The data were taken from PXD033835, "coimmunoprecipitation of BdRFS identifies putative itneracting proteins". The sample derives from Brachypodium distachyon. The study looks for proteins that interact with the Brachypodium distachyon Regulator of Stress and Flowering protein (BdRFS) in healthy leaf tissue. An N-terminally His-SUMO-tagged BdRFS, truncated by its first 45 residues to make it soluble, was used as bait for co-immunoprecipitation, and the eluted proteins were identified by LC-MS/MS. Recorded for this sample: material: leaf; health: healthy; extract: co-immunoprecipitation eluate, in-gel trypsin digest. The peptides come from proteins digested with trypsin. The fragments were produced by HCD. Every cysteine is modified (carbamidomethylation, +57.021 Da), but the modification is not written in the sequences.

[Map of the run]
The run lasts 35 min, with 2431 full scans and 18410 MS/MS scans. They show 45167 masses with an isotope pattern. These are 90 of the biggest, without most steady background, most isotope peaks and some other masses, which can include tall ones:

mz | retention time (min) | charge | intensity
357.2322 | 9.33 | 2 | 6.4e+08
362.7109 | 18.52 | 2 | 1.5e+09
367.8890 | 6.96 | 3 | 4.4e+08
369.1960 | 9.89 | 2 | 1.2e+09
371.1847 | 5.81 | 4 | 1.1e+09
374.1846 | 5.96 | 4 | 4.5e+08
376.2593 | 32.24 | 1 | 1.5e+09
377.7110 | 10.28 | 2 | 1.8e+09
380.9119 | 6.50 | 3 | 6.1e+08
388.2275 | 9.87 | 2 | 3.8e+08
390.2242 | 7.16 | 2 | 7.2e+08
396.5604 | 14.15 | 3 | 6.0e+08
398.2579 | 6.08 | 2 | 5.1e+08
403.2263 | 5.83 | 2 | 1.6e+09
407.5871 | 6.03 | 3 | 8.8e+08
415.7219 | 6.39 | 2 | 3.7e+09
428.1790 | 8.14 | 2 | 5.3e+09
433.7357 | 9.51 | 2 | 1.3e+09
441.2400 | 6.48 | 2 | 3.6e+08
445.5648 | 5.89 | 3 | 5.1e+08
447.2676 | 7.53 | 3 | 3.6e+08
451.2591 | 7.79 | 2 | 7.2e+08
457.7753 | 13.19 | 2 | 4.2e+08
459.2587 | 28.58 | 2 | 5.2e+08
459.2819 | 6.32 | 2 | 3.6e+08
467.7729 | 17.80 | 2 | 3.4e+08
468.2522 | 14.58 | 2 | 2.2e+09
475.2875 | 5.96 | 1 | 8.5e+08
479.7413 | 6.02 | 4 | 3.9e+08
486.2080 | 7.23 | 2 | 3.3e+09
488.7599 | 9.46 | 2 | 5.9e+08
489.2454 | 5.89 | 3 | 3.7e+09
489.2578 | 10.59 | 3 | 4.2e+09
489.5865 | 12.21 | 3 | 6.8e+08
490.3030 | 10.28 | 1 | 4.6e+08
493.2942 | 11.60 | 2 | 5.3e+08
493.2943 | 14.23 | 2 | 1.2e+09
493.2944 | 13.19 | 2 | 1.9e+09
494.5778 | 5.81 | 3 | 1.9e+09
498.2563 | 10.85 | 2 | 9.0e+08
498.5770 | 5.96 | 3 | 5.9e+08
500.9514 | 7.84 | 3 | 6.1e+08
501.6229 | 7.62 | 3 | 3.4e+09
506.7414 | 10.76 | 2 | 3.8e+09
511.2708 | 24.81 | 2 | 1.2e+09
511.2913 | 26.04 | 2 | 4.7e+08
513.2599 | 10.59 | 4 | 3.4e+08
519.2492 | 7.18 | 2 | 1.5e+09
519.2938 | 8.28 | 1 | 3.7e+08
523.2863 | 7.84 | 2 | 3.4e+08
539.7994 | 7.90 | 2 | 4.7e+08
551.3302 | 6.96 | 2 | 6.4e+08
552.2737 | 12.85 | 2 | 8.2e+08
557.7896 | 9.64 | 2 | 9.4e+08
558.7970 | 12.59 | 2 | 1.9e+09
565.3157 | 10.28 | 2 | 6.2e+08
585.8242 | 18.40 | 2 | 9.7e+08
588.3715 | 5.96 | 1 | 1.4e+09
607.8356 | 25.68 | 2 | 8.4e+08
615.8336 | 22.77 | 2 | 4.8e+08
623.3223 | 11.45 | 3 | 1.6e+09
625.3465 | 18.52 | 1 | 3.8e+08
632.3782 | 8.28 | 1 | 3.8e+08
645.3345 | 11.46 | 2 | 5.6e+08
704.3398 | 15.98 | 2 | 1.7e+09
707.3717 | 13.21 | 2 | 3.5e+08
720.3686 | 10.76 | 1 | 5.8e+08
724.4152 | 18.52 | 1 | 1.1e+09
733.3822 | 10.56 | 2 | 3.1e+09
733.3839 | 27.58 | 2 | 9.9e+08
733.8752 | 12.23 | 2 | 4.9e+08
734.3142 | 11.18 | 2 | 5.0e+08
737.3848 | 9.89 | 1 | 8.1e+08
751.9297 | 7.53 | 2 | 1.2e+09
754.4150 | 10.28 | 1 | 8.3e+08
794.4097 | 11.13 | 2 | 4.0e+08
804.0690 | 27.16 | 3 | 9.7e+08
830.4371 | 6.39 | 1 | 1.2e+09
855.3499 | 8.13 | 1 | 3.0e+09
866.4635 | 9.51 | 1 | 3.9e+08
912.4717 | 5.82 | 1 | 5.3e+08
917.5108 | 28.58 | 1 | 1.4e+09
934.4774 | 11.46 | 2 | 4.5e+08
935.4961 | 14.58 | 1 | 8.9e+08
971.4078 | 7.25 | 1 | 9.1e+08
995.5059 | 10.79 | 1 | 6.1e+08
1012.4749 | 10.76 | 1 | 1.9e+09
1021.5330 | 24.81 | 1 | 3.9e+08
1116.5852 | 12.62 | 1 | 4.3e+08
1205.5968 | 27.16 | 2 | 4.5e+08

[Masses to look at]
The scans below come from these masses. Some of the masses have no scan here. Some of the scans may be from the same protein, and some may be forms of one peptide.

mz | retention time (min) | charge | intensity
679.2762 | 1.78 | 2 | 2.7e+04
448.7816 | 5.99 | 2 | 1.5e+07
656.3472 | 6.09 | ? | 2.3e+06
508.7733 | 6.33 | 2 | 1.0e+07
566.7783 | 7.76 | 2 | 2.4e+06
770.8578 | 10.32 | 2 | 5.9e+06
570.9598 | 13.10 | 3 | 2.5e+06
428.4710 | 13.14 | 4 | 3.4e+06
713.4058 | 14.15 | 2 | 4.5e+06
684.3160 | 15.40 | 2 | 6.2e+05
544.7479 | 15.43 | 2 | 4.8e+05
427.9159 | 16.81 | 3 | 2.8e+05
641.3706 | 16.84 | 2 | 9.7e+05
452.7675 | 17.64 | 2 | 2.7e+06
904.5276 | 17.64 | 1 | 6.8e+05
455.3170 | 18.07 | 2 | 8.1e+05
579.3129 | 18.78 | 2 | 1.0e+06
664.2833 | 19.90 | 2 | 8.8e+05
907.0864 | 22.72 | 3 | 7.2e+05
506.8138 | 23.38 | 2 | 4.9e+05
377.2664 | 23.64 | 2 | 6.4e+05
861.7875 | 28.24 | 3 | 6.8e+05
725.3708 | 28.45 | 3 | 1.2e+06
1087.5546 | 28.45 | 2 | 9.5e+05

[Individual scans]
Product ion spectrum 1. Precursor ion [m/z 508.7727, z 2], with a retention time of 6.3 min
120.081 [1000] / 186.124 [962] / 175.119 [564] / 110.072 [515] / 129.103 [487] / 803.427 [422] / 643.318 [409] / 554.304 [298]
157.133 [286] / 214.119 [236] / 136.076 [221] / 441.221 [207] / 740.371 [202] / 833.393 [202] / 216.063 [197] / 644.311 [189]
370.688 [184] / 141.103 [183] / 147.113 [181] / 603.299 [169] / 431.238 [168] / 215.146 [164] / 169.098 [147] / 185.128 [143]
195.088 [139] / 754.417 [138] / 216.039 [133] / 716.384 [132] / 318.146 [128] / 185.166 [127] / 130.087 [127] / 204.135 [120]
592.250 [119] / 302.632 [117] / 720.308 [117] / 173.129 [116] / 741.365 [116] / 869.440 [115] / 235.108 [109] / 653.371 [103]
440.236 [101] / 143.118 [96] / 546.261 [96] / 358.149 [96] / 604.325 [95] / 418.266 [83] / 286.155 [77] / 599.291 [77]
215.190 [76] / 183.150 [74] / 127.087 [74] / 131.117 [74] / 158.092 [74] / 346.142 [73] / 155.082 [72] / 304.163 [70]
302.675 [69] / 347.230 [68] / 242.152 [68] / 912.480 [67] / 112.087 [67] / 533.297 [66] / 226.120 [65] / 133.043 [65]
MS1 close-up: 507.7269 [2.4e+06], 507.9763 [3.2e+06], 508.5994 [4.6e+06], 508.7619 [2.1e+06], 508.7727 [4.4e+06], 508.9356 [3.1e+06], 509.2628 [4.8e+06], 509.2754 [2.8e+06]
Fragment matches: 147.11 -> y1 +K | 347.23 -> y3 +SL | 418.27 -> y4 +A | 533.30 -> y5 +D | 604.33 -> y6 +A | 803.43 -> y8 +AQ | 214.12 -> b2 +NV | 129.10 -> y1-H2O | 130.09 -> y1-NH3 | 186.12 -> a2
Match: NVAQADASLK - high

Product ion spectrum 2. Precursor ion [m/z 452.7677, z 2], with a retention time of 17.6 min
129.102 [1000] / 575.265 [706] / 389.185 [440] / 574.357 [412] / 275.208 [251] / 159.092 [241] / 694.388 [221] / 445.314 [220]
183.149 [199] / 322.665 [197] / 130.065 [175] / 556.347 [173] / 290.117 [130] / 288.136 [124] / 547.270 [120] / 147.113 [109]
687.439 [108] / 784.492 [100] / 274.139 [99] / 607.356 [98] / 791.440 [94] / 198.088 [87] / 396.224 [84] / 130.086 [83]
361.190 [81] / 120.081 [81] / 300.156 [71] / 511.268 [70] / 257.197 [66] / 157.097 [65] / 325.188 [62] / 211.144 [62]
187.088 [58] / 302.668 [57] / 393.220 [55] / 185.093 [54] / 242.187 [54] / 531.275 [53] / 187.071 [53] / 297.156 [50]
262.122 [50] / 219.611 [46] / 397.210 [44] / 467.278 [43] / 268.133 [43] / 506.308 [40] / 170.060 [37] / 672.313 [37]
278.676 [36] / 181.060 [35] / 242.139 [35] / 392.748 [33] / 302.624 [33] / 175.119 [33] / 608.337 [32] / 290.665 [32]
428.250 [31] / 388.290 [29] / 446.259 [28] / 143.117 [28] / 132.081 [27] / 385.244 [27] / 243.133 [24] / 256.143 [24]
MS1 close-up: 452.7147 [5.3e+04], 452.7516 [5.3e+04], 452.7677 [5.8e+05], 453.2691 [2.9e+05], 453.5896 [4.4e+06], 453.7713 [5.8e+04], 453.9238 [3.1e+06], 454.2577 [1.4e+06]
Fragment matches: 175.12 -> y1 +R | 506.31 -> y4 +IFA | 607.36 -> y5 +T | 694.39 -> y6 +S | 791.44 -> y7 +P | 396.22 -> y7 2+ | 211.14 -> b2 +IP | 183.15 -> a2 | 120.08 -> F immonium
Match: IPSTIFAR - fairly high

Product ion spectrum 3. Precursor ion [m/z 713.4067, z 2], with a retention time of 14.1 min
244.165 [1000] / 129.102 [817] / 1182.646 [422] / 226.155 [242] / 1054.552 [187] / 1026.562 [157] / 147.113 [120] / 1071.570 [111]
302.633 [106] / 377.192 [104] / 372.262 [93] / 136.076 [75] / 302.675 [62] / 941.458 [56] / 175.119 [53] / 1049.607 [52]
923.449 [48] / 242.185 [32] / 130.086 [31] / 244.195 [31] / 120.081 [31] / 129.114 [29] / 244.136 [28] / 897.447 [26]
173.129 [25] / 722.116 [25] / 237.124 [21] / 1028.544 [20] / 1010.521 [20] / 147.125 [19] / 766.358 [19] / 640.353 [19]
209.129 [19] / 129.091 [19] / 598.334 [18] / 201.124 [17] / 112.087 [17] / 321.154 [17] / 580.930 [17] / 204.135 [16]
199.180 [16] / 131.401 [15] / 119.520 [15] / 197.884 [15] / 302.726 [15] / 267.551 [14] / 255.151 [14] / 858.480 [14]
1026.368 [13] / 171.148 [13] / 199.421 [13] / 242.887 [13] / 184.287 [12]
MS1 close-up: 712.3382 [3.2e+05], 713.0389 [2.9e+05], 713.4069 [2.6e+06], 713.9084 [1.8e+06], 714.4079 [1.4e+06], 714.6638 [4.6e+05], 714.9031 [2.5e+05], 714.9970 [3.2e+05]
Fragment matches: nothing assigned
Match: no peptide assigned

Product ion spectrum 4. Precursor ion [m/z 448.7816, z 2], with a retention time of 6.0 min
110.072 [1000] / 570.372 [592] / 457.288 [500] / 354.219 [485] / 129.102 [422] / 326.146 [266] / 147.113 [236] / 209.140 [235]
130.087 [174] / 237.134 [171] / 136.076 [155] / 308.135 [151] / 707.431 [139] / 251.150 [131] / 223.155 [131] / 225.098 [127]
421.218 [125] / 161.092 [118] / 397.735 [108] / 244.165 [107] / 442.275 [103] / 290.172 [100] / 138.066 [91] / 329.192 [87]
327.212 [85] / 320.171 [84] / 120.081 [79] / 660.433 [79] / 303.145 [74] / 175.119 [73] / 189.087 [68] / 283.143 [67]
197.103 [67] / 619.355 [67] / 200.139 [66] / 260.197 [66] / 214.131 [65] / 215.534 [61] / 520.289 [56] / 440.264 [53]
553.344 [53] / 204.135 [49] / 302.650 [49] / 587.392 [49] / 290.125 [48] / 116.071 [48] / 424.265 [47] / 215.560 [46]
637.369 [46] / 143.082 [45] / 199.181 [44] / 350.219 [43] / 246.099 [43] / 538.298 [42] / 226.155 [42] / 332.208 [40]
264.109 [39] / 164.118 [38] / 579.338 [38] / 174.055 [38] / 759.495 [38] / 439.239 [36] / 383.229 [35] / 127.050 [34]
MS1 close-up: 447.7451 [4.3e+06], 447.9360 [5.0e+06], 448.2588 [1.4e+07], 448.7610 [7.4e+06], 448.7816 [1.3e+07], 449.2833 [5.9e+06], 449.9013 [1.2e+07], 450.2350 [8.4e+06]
Fragment matches: 147.11 -> y1 +K | 260.20 -> y2 +I | 660.43 -> y6 | 759.50 -> y7 +V | 237.13 -> b2 +HV | 350.22 -> b3 +I | 538.30 -> b5 +ST | 637.37 -> b6 +V | 129.10 -> y1-H2O | 130.09 -> y1-NH3 | 332.21 -> b3-H2O | 520.29 -> b5-H2O | 619.36 -> b6-H2O | 209.14 -> a2 | 440.26 -> precursor-NH3 2+ | 110.07 -> H immonium
Match: HVISTVIK - high

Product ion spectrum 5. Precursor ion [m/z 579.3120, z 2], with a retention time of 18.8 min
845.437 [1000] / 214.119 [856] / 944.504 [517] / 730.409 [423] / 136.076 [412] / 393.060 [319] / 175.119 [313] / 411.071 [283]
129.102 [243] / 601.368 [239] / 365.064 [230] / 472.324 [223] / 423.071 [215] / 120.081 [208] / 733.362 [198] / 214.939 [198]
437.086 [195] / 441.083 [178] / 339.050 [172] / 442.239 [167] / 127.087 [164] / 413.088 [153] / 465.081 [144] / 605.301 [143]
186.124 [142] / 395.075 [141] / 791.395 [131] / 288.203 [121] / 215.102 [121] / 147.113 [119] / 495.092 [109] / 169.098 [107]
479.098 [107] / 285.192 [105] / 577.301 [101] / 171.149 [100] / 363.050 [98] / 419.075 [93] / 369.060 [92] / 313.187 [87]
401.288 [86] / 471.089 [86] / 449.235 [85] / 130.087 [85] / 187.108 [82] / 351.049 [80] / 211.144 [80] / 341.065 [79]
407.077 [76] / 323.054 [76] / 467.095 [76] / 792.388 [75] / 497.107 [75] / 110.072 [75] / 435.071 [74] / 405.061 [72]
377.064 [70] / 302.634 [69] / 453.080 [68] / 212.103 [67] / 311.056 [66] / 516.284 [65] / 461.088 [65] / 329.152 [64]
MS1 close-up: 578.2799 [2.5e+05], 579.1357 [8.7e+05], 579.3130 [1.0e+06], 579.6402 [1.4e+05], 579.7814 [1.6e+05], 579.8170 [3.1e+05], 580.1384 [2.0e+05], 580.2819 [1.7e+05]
Fragment matches: 175.12 -> y1 +R | 288.20 -> y2 +L | 401.29 -> y3 +L | 472.32 -> y4 +A | 601.37 -> y5 +E | 730.41 -> y6 +E | 845.44 -> y7 +D | 944.50 -> y8 +V | 214.12 -> b3 +GGV | 313.19 -> b4 +V | 186.12 -> a3 | 285.19 -> a4
Match: GGVVDEEALLR - high

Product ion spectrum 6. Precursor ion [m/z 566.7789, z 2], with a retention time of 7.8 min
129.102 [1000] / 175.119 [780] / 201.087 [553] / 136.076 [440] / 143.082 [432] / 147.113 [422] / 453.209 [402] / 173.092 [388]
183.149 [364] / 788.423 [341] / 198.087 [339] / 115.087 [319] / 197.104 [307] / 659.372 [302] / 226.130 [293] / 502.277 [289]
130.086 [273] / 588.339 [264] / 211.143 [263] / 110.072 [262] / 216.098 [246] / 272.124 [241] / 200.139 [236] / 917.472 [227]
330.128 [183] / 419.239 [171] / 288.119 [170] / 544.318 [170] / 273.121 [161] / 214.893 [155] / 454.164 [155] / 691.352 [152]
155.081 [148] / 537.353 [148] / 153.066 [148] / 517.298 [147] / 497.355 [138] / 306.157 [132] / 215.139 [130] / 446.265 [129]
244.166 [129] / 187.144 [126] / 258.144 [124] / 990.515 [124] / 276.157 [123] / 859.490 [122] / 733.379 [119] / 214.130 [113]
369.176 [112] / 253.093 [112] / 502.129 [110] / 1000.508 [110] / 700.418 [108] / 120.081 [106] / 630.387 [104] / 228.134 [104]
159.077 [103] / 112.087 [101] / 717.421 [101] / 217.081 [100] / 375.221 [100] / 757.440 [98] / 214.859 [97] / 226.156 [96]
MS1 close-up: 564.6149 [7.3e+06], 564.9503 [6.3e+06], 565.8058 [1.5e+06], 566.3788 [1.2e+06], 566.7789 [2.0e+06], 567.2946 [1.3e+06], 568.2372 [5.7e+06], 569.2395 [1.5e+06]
Fragment matches: 147.11 -> y1 +K | 276.16 -> y2 +E | 375.22 -> y3 +V | 446.27 -> y4 +A | 517.30 -> y5 +A | 588.34 -> y6 +A | 659.37 -> y7 +A | 788.42 -> y8 +E | 917.47 -> y9 +E | 216.10 -> b3 +GSA | 129.10 -> y1-H2O | 130.09 -> y1-NH3 | 258.14 -> y2-H2O | 198.09 -> b3-H2O | 272.12 -> EAA internal | 288.12 -> SAE internal | 330.13 -> AEE internal
Match: GSAEEAAAAVEK - high

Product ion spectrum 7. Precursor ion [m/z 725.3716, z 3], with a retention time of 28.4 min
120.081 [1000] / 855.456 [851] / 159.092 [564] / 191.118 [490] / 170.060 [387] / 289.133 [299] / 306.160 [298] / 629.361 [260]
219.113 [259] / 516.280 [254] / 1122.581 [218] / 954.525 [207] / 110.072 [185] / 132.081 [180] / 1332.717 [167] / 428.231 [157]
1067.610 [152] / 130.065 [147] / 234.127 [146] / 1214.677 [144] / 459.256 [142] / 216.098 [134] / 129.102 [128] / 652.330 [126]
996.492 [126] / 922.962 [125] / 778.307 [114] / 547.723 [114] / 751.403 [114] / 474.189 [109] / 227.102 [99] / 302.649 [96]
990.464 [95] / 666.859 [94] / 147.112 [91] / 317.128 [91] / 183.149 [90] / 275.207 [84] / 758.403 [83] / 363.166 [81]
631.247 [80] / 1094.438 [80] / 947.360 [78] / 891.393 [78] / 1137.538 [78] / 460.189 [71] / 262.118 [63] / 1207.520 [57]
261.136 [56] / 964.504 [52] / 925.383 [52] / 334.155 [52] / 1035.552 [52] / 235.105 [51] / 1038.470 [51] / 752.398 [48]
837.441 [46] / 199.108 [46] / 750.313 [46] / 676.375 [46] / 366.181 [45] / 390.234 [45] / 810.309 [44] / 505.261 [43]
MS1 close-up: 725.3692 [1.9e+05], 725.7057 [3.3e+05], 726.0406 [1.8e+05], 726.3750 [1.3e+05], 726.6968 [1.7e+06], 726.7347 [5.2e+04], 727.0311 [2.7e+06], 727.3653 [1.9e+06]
Fragment matches: 147.11 -> y1 +K | 275.21 -> y2 +K | 390.23 -> y3 +D | 505.26 -> y4 +D | 652.33 -> y5 +F | 751.40 -> y6 +V | 964.50 -> y8 +NV | 1035.55 -> y9 +A | 1122.58 -> y10 +S | 1332.72 -> y12 +PI | 666.86 -> y12 2+ | 219.11 -> b2 +AF | 366.18 -> b3 +F | 129.10 -> y1-H2O | 191.12 -> a2 | 363.17 -> FSQ internal | 120.08 -> F immonium
Match: AFFSQFNPISANVVFDDKK - high

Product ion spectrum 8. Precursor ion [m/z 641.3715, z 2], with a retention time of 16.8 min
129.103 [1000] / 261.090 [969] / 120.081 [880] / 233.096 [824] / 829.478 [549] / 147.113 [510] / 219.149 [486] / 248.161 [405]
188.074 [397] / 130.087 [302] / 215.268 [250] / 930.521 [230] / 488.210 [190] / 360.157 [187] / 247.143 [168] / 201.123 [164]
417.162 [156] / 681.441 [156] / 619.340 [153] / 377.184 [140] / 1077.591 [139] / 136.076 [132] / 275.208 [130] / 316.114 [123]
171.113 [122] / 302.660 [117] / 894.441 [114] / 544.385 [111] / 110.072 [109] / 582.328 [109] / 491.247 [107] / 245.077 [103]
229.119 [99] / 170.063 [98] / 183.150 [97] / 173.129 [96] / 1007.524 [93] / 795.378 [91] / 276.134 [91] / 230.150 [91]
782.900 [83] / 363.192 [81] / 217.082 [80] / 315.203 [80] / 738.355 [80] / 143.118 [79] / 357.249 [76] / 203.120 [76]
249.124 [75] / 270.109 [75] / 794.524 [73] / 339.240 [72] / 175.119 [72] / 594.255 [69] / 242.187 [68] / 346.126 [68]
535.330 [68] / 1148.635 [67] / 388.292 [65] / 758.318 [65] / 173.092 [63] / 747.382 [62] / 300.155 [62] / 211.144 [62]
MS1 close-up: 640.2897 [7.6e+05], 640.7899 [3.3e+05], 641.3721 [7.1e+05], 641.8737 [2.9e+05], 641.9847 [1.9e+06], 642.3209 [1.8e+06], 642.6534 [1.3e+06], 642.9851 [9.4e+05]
Fragment matches: 147.11 -> y1 +K | 275.21 -> y2 +K | 388.29 -> y3 +L | 544.39 -> y5 +GV | 681.44 -> y6 +H | 794.52 -> y7 +L | 535.33 -> y9 2+ +FQ | 360.16 -> b3 +(pyro)-QTF | 488.21 -> b4 +Q | 738.36 -> b6 +LH | 795.38 -> b7 +G | 894.44 -> b8 +V | 1007.52 -> b9 +L | 129.10 -> y1-H2O | 130.09 -> y1-NH3 | 377.18 -> TFQ internal | 110.07 -> H immonium | 120.08 -> F immonium
Match: (pyro)-QTFQLHGVLKK - high
Likely also present: MEVATDEAFTPIKQDTK [z=3] - 248.16 -> y2 | 261.09 -> b2 | 491.25 -> y4 | 619.34 -> y5 | 829.48 -> y7 | 930.52 -> y8 | 1077.59 -> y9 | 1148.64 -> y10

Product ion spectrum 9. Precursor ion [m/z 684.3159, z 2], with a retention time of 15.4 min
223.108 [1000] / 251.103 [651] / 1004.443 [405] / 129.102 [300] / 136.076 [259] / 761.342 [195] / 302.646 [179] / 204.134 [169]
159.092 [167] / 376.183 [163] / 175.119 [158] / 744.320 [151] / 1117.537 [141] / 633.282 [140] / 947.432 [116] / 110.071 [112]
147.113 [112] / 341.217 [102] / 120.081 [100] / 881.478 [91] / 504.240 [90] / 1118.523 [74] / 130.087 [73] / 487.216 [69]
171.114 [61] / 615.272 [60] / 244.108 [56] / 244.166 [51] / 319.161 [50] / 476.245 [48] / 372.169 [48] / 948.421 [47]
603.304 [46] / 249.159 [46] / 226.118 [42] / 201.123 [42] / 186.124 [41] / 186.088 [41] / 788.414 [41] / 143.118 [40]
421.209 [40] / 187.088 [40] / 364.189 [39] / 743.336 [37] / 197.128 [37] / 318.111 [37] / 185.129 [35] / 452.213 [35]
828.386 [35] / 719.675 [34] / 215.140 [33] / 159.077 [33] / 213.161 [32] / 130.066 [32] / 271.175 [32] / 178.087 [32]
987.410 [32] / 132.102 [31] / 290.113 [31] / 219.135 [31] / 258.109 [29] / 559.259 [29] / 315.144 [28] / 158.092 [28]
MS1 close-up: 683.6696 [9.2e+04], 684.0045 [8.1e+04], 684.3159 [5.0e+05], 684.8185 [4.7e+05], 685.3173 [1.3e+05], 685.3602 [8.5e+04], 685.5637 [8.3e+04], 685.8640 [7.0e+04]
Fragment matches: 147.11 -> y1 +K | 204.13 -> y2 +G | 319.16 -> y3 +D | 376.18 -> y4 +G | 504.24 -> y5 +Q | 633.28 -> y6 +E | 761.34 -> y7 +Q | 947.43 -> y8 +W | 1004.44 -> y9 +G | 1117.54 -> y10 +L | 251.10 -> b2 +SY | 364.19 -> b3 +L | 421.21 -> b4 +G | 129.10 -> y1-H2O | 130.09 -> y1-NH3 | 186.12 -> y2-H2O | 487.22 -> y5-NH3 | 615.27 -> y6-H2O | 743.34 -> y7-H2O | 744.32 -> y7-NH3 | 372.17 -> y7-H2O 2+ | 987.41 -> y9-NH3 | 223.11 -> a2 | 143.12 -> LG-CO internal | 158.09 -> QG-CO internal | 171.11 -> LG internal | 186.09 -> QG internal | 244.11 -> GW internal | 258.11 -> QE internal | 315.14 -> WQ internal | 136.08 -> Y immonium | 159.09 -> W immonium
Match: SYLGWQEQGDGK - high

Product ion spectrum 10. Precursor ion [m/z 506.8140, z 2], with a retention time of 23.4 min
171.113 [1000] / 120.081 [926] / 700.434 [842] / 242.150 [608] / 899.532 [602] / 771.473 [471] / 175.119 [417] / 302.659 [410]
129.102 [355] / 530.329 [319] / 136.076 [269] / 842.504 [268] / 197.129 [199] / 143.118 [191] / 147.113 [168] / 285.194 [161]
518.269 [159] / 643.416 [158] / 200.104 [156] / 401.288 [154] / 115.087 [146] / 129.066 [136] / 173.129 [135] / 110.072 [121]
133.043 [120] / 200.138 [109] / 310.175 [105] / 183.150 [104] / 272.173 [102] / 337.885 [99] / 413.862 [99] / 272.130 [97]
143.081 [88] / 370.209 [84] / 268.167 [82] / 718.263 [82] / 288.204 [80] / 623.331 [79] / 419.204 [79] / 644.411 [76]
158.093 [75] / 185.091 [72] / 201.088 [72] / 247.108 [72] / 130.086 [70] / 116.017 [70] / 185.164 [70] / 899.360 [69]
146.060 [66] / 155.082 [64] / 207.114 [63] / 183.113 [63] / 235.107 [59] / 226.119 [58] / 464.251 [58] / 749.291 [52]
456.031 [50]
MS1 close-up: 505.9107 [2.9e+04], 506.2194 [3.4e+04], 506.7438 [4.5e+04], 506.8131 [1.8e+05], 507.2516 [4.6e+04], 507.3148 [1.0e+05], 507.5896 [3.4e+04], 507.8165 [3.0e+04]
Fragment matches: 175.12 -> y1 +R | 288.20 -> y2 +L | 401.29 -> y3 +L | 530.33 -> y4 +E | 643.42 -> y5 +L | 700.43 -> y6 +G | 771.47 -> y7 +A | 842.50 -> y8 +A | 899.53 -> y9 +G | 171.11 -> b2 +LG | 242.15 -> b3 +A | 370.21 -> b5 +AG | 158.09 -> y1-NH3 | 143.12 -> a2 | 115.09 -> AA-CO internal | 129.07 -> GA internal | 143.08 -> AA internal | 200.10 -> GAA internal
Match: LGAAGLELLR - high

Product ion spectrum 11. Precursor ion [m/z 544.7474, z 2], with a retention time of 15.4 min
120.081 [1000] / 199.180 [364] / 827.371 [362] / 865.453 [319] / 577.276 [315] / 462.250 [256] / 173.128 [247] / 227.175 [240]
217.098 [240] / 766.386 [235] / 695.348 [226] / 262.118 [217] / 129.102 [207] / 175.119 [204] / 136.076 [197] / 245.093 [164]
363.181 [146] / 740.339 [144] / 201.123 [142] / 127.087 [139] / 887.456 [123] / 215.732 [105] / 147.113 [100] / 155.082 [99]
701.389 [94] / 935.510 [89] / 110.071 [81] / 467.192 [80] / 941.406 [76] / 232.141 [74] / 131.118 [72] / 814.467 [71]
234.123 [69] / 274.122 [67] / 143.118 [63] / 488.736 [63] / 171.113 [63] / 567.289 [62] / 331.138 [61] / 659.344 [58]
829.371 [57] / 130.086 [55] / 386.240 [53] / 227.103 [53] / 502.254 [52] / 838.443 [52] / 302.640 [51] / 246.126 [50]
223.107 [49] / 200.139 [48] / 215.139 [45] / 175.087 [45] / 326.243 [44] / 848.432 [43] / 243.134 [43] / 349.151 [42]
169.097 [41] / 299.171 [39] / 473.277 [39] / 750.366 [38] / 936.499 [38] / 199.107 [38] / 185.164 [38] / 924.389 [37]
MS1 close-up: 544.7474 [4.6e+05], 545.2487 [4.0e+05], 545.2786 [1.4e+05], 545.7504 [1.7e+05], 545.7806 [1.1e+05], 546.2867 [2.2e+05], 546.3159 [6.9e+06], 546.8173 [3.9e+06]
Fragment matches: 175.12 -> y1 +R | 232.14 -> y2 +G | 363.18 -> y3 +M | 462.25 -> y4 +V | 577.28 -> y5 +D | 740.34 -> y6 +Y | 827.37 -> y7 +S | 941.41 -> y8 +N | 262.12 -> b2 +FN | 349.15 -> b3 +S | 924.39 -> y8-NH3 | 245.09 -> b2-NH3 | 331.14 -> b3-H2O | 234.12 -> a2 | 120.08 -> F immonium | 136.08 -> Y immonium
Match: FNSYDVMGR - high

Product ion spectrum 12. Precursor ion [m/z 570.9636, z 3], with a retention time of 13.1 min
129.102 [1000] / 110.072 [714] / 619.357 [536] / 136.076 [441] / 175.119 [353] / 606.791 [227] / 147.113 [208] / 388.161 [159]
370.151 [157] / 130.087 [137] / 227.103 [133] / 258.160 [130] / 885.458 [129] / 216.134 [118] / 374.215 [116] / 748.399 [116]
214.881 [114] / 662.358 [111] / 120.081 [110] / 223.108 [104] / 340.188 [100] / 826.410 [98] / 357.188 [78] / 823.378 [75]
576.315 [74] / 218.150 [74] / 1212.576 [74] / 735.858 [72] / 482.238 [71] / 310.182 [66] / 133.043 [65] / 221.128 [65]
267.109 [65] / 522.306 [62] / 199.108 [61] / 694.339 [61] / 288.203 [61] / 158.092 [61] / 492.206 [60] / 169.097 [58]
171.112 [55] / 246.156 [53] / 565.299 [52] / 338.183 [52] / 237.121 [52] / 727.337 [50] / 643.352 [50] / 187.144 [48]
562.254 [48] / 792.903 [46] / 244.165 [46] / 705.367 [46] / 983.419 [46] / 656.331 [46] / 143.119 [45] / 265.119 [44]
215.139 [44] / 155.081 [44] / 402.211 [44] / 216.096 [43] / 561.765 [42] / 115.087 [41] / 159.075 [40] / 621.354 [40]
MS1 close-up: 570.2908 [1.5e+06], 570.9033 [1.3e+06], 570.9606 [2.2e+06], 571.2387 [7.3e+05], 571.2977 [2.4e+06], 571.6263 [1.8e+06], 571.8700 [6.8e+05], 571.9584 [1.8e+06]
Fragment matches: 175.12 -> y1 +R | 338.18 -> y2 +Y | 522.31 -> y4 +AI | 619.36 -> y5 +P | 310.18 -> y5 2+ | 748.40 -> y6 +E | 885.46 -> y7 +H | 662.36 -> y11 2+ | 388.16 -> b3 +SYH | 727.34 -> b6 +PEI | 826.41 -> b7 +V | 482.24 -> b8 2+ +H | 158.09 -> y1-NH3 | 370.15 -> b3-H2O | 223.11 -> a2 | 169.10 -> PA internal | 199.11 -> PE-CO internal | 227.10 -> PE internal | 267.11 -> HE internal | 340.19 -> PEI internal | 576.32 -> PEIVH internal | 110.07 -> H immonium | 136.08 -> Y immonium
Match: SYHPEIVHEPAIYR - fairly high

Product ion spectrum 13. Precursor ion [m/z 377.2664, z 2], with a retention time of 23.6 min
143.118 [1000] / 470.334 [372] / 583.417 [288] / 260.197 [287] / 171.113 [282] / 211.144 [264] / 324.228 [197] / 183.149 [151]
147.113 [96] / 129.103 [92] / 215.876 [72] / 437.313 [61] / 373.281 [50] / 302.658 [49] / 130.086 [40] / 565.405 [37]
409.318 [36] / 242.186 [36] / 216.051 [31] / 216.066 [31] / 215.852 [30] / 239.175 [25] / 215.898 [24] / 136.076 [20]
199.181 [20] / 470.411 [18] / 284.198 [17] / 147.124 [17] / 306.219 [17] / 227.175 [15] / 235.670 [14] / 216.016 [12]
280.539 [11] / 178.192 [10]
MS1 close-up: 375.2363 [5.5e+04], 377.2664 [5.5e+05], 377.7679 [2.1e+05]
Fragment matches: 147.11 -> y1 +K | 260.20 -> y2 +L | 373.28 -> y3 +I | 470.33 -> y4 +P | 235.67 -> y4 2+ | 583.42 -> y5 +L | 171.11 -> b2 +GI | 284.20 -> b3 +L | 129.10 -> y1-H2O | 130.09 -> y1-NH3 | 242.19 -> y2-H2O | 143.12 -> a2 | 183.15 -> LP-CO internal | 199.18 -> IL-CO internal | 211.14 -> LP internal | 227.18 -> IL internal | 324.23 -> ILP internal | 437.31 -> ILPI internal
Match: GILPILK - medium

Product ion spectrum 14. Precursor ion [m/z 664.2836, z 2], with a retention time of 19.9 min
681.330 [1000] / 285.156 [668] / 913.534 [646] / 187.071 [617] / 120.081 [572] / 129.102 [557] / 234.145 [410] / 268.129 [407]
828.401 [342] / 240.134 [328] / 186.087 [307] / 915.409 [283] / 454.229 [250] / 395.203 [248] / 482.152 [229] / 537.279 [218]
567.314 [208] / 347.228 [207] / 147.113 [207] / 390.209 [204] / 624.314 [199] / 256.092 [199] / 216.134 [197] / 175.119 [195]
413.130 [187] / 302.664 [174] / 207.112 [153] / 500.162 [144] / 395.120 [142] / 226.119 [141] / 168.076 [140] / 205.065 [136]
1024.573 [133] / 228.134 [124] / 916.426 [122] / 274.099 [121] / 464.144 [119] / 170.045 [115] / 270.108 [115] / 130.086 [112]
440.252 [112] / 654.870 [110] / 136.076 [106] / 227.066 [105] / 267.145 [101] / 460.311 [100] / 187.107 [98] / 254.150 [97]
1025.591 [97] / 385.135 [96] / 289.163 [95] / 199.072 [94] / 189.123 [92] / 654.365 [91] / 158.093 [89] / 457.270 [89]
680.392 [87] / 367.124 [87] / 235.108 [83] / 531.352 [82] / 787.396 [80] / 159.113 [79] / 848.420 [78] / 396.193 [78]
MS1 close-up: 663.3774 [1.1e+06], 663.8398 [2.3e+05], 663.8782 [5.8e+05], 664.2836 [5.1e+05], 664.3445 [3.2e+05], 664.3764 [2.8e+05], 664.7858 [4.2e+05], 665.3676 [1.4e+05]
Fragment matches: 175.12 -> y1 +R | 289.16 -> y2 +N | 390.21 -> y3 +T | 537.28 -> y4 +F | 624.31 -> y5 +S | 681.33 -> y6 +G | 828.40 -> y7 +F | 227.07 -> b2 +(pyro)-QD | 413.13 -> b4 +GE | 500.16 -> b5 +S | 158.09 -> y1-NH3 | 395.12 -> b4-H2O | 482.15 -> b5-H2O | 199.07 -> a2 | 256.09 -> a3 | 385.14 -> a4 | 120.08 -> F immonium
Match: (pyro)-QDGESFGSFTNR - high
Likely also present: QGVQPGDLAIISK [z=2] - 147.11 -> y1 | 186.09 -> b2 | 234.15 -> y2 | 285.16 -> b3 | 347.23 -> y3 | 460.31 -> y4 | 531.35 -> y5 | 913.53 -> y9

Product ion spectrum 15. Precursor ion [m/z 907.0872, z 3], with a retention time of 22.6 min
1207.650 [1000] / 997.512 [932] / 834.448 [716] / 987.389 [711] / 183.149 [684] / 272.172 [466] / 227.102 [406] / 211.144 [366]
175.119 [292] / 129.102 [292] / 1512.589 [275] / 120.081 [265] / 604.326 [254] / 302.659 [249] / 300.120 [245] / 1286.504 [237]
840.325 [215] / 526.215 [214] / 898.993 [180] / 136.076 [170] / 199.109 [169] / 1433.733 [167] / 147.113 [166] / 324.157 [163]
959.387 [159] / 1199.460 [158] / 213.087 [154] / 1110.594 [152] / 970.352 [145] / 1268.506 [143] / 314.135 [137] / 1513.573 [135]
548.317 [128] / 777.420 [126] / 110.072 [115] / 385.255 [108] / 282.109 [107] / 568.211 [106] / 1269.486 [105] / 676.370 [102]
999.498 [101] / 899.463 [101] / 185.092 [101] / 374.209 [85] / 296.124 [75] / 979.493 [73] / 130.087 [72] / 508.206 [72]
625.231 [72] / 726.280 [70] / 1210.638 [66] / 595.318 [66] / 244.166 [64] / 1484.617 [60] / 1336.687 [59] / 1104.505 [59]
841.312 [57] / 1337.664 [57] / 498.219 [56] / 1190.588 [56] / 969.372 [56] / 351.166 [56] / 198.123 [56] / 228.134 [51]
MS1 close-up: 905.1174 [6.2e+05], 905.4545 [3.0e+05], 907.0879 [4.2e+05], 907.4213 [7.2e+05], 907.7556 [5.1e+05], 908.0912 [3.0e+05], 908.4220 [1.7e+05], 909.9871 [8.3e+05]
Fragment matches: 175.12 -> y1 +R | 272.17 -> y2 +P | 385.26 -> y3 +L | 548.32 -> y4 +Y | 676.37 -> y5 +Q | 777.42 -> y6 +T | 834.45 -> y7 +G | 997.51 -> y8 +Y | 1110.59 -> y9 +I | 1207.65 -> y10 +P | 604.33 -> y10 2+ | 1336.69 -> y11 +E | 1433.73 -> y12 +P | 568.21 -> b5 | 625.23 -> b6 +G | 726.28 -> b7 +T | 840.33 -> b8 +N | 987.39 -> b9 +F | 1199.46 -> b11 +PD | 1286.50 -> b12 +S | 1512.59 -> b14 +PE | 979.49 -> y8-H2O | 595.32 -> y10-H2O 2+ | 969.37 -> b9-H2O | 970.35 -> b9-NH3 | 1268.51 -> b12-H2O | 1269.49 -> b12-NH3 | 183.15 -> PI-CO internal | 185.09 -> SP internal | 199.11 -> PE-CO internal | 211.14 -> PI internal | 213.09 -> PD internal | 227.10 -> PE internal | 282.11 -> PDS-H2O internal | 296.12 -> SPE-H2O internal | 300.12 -> PDS internal | 314.14 -> SPE internal | 324.16 -> PEP internal | 374.21 -> PIY internal | 526.22 -> PDSPE internal | 110.07 -> H immonium | 120.08 -> F immonium | 136.08 -> Y immonium
Match: NDNSHGTNFPDSPEPIYGTQYLPR - high

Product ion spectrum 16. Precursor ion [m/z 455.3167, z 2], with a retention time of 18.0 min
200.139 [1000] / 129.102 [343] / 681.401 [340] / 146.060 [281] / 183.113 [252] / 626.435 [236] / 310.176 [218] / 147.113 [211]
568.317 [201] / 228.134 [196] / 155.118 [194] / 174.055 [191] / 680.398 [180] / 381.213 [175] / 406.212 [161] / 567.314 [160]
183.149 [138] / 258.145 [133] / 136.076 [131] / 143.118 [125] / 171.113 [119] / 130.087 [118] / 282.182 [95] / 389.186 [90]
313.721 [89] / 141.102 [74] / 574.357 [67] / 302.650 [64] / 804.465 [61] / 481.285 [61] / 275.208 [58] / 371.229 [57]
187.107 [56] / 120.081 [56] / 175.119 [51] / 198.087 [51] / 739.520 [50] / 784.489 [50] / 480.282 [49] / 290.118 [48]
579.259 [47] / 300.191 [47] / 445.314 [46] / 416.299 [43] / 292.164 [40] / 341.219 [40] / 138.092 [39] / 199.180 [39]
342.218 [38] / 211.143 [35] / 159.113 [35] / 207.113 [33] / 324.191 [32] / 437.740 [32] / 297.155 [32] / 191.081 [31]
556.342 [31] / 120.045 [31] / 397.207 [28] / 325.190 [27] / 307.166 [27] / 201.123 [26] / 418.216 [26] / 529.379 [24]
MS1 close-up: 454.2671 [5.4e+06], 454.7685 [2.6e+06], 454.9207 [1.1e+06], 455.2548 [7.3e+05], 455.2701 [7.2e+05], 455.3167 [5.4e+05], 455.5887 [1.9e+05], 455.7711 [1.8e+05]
Fragment matches: 175.12 -> y1 +R | 416.30 -> y3 +LK | 529.38 -> y4 +I | 626.44 -> y5 +P | 313.72 -> y5 2+ | 739.52 -> y6 +L | 171.11 -> b2 +GI | 143.12 -> a2
Match: GILPILKR - fairly high

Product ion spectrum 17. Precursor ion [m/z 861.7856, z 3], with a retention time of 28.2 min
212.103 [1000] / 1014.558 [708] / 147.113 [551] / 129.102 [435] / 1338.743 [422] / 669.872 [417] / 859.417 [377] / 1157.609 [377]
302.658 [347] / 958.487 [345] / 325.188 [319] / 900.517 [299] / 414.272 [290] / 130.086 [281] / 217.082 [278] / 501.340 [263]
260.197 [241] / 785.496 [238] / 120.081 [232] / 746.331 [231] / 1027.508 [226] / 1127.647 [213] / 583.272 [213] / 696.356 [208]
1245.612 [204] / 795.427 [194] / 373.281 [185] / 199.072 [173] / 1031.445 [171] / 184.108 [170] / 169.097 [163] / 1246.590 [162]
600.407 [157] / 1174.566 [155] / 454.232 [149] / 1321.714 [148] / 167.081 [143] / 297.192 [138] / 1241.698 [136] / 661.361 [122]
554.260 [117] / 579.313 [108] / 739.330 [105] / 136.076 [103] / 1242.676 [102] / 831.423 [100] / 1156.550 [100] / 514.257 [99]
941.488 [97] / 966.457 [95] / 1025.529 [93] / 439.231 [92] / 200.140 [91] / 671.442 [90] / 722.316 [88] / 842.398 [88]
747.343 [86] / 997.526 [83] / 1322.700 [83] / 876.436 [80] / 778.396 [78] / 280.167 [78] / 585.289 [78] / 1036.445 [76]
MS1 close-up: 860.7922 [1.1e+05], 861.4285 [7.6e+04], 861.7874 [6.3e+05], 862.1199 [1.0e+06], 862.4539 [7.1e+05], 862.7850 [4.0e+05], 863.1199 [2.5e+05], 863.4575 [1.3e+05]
Fragment matches: 147.11 -> y1 +K | 260.20 -> y2 +I | 373.28 -> y3 +L | 501.34 -> y4 +Q | 600.41 -> y5 +V | 671.44 -> y6 +A | 785.50 -> y7 +N | 900.52 -> y8 +D | 1014.56 -> y9 +N | 1127.65 -> y10 +I | 1241.70 -> y11 +N | 1338.74 -> y12 +P | 669.87 -> y12 2+ | 746.33 -> b6 | 859.42 -> b7 +L | 958.49 -> b8 +V | 1174.57 -> b10 +SE | 1245.61 -> b11 +A | 129.10 -> y1-H2O | 130.09 -> y1-NH3 | 997.53 -> y9-NH3 | 1321.71 -> y12-NH3 | 661.36 -> y12-NH3 2+ | 842.40 -> b7-NH3 | 1027.51 -> b9-H2O | 1156.55 -> b10-H2O | 831.42 -> a7 | 169.10 -> AP internal | 184.11 -> PN-CO internal | 199.07 -> SE-H2O internal | 212.10 -> PN internal | 217.08 -> SE internal | 325.19 -> PLN internal | 439.23 -> PNIN internal | 454.23 -> PLNE internal | 554.26 -> PNIND internal | 583.27 -> PLNEE internal | 696.36 -> PLNEEL internal | 136.08 -> Y immonium
Match: YPLNEELVSEAPNINDNAVQLIK - high

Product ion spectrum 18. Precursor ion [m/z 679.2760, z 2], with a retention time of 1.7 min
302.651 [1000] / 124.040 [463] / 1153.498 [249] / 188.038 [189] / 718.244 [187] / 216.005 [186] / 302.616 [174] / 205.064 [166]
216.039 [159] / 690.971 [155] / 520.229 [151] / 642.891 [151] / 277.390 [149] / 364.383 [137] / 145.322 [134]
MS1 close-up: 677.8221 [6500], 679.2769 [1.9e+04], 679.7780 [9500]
Fragment matches: 520.23 -> y5 | 1153.50 -> y14 | 205.06 -> b2 +GM(ox)
Match: GM(ox)GGGGGGGSFDSGNK - low

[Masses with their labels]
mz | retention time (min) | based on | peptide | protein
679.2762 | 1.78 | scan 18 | GM(ox)GGGGGGGSFDSGNK (uncertain) | RRM domain-containing protein (I1GS11), if the peptide is right
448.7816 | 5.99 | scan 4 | HVISTVIK | assimilatory sulfite reductase (ferredoxin) (A0A2K2D9J6)
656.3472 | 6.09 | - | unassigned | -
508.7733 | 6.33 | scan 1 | NVAQADASLK | D-3-phosphoglycerate dehydrogenase (I1GVP5)
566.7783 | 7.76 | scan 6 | GSAEEAAAAVEK | RRM domain-containing protein (I1J161)
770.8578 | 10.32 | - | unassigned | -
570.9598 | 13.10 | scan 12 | SYHPEIVHEPAIYR | Cyanate hydratase (I1I4L3)
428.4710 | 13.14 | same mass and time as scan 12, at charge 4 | SYHPEIVHEPAIYR | Cyanate hydratase (I1I4L3)
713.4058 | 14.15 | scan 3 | unassigned | -
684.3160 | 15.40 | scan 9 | SYLGWQEQGDGK | assimilatory sulfite reductase (ferredoxin) (A0A2K2D9J6)
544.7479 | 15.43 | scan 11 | FNSYDVMGR | RRM domain-containing protein (I1J161)
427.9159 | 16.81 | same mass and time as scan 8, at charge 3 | (pyro)-QTFQLHGVLKK | assimilatory sulfite reductase (ferredoxin) (A0A2K2D9J6)
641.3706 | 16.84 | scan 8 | (pyro)-QTFQLHGVLKK | assimilatory sulfite reductase (ferredoxin) (A0A2K2D9J6)
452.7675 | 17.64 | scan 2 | IPSTIFAR | RRM domain-containing protein (I1J161)
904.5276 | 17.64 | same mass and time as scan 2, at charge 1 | IPSTIFAR | RRM domain-containing protein (I1J161)
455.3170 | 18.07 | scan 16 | GILPILKR | assimilatory sulfite reductase (ferredoxin) (A0A2K2D9J6)
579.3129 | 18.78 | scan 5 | GGVVDEEALLR | D-3-phosphoglycerate dehydrogenase (I1GVP5)
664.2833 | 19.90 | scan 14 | (pyro)-QDGESFGSFTNR | assimilatory sulfite reductase (ferredoxin) (A0A2K2D9J6)
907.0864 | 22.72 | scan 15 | NDNSHGTNFPDSPEPIYGTQYLPR | assimilatory sulfite reductase (ferredoxin) (A0A2K2D9J6)
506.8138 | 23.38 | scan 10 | LGAAGLELLR | D-3-phosphoglycerate dehydrogenase (I1GVP5)
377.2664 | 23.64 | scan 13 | GILPILK (uncertain) | assimilatory sulfite reductase (ferredoxin) (A0A2K2D9J6), if the peptide is right
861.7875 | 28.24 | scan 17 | YPLNEELVSEAPNINDNAVQLIK | assimilatory sulfite reductase (ferredoxin) (A0A2K2D9J6)
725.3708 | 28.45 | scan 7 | AFFSQFNPISANVVFDDKK | RRM domain-containing protein (I1J161)
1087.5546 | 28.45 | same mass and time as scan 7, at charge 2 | AFFSQFNPISANVVFDDKK | RRM domain-containing protein (I1J161)

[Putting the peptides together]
- Scans 1, 5 and 10: 3 peptides of D-3-phosphoglycerate dehydrogenase (LOC100823115, I1GVP5). These scans cover residues 85-94, 190-199 and 307-317 of its 618 residues.
- Scans 2, 6, 7 and 11: 4 peptides of RRM domain-containing protein (LOC100835994, I1J161). These scans cover residues 128-148, 166-173 and 192-210 of its 286 residues.
- Scans 4, 8, 9, 14, 15, 16 and 17: 7 peptides of assimilatory sulfite reductase (ferredoxin) (LOC100821707, A0A2K2D9J6). These scans cover residues 159-181, 238-248, 252-259, 332-355, 486-497, 590-597 and 684-695 of its 715 residues. Scan 13 may belong here too.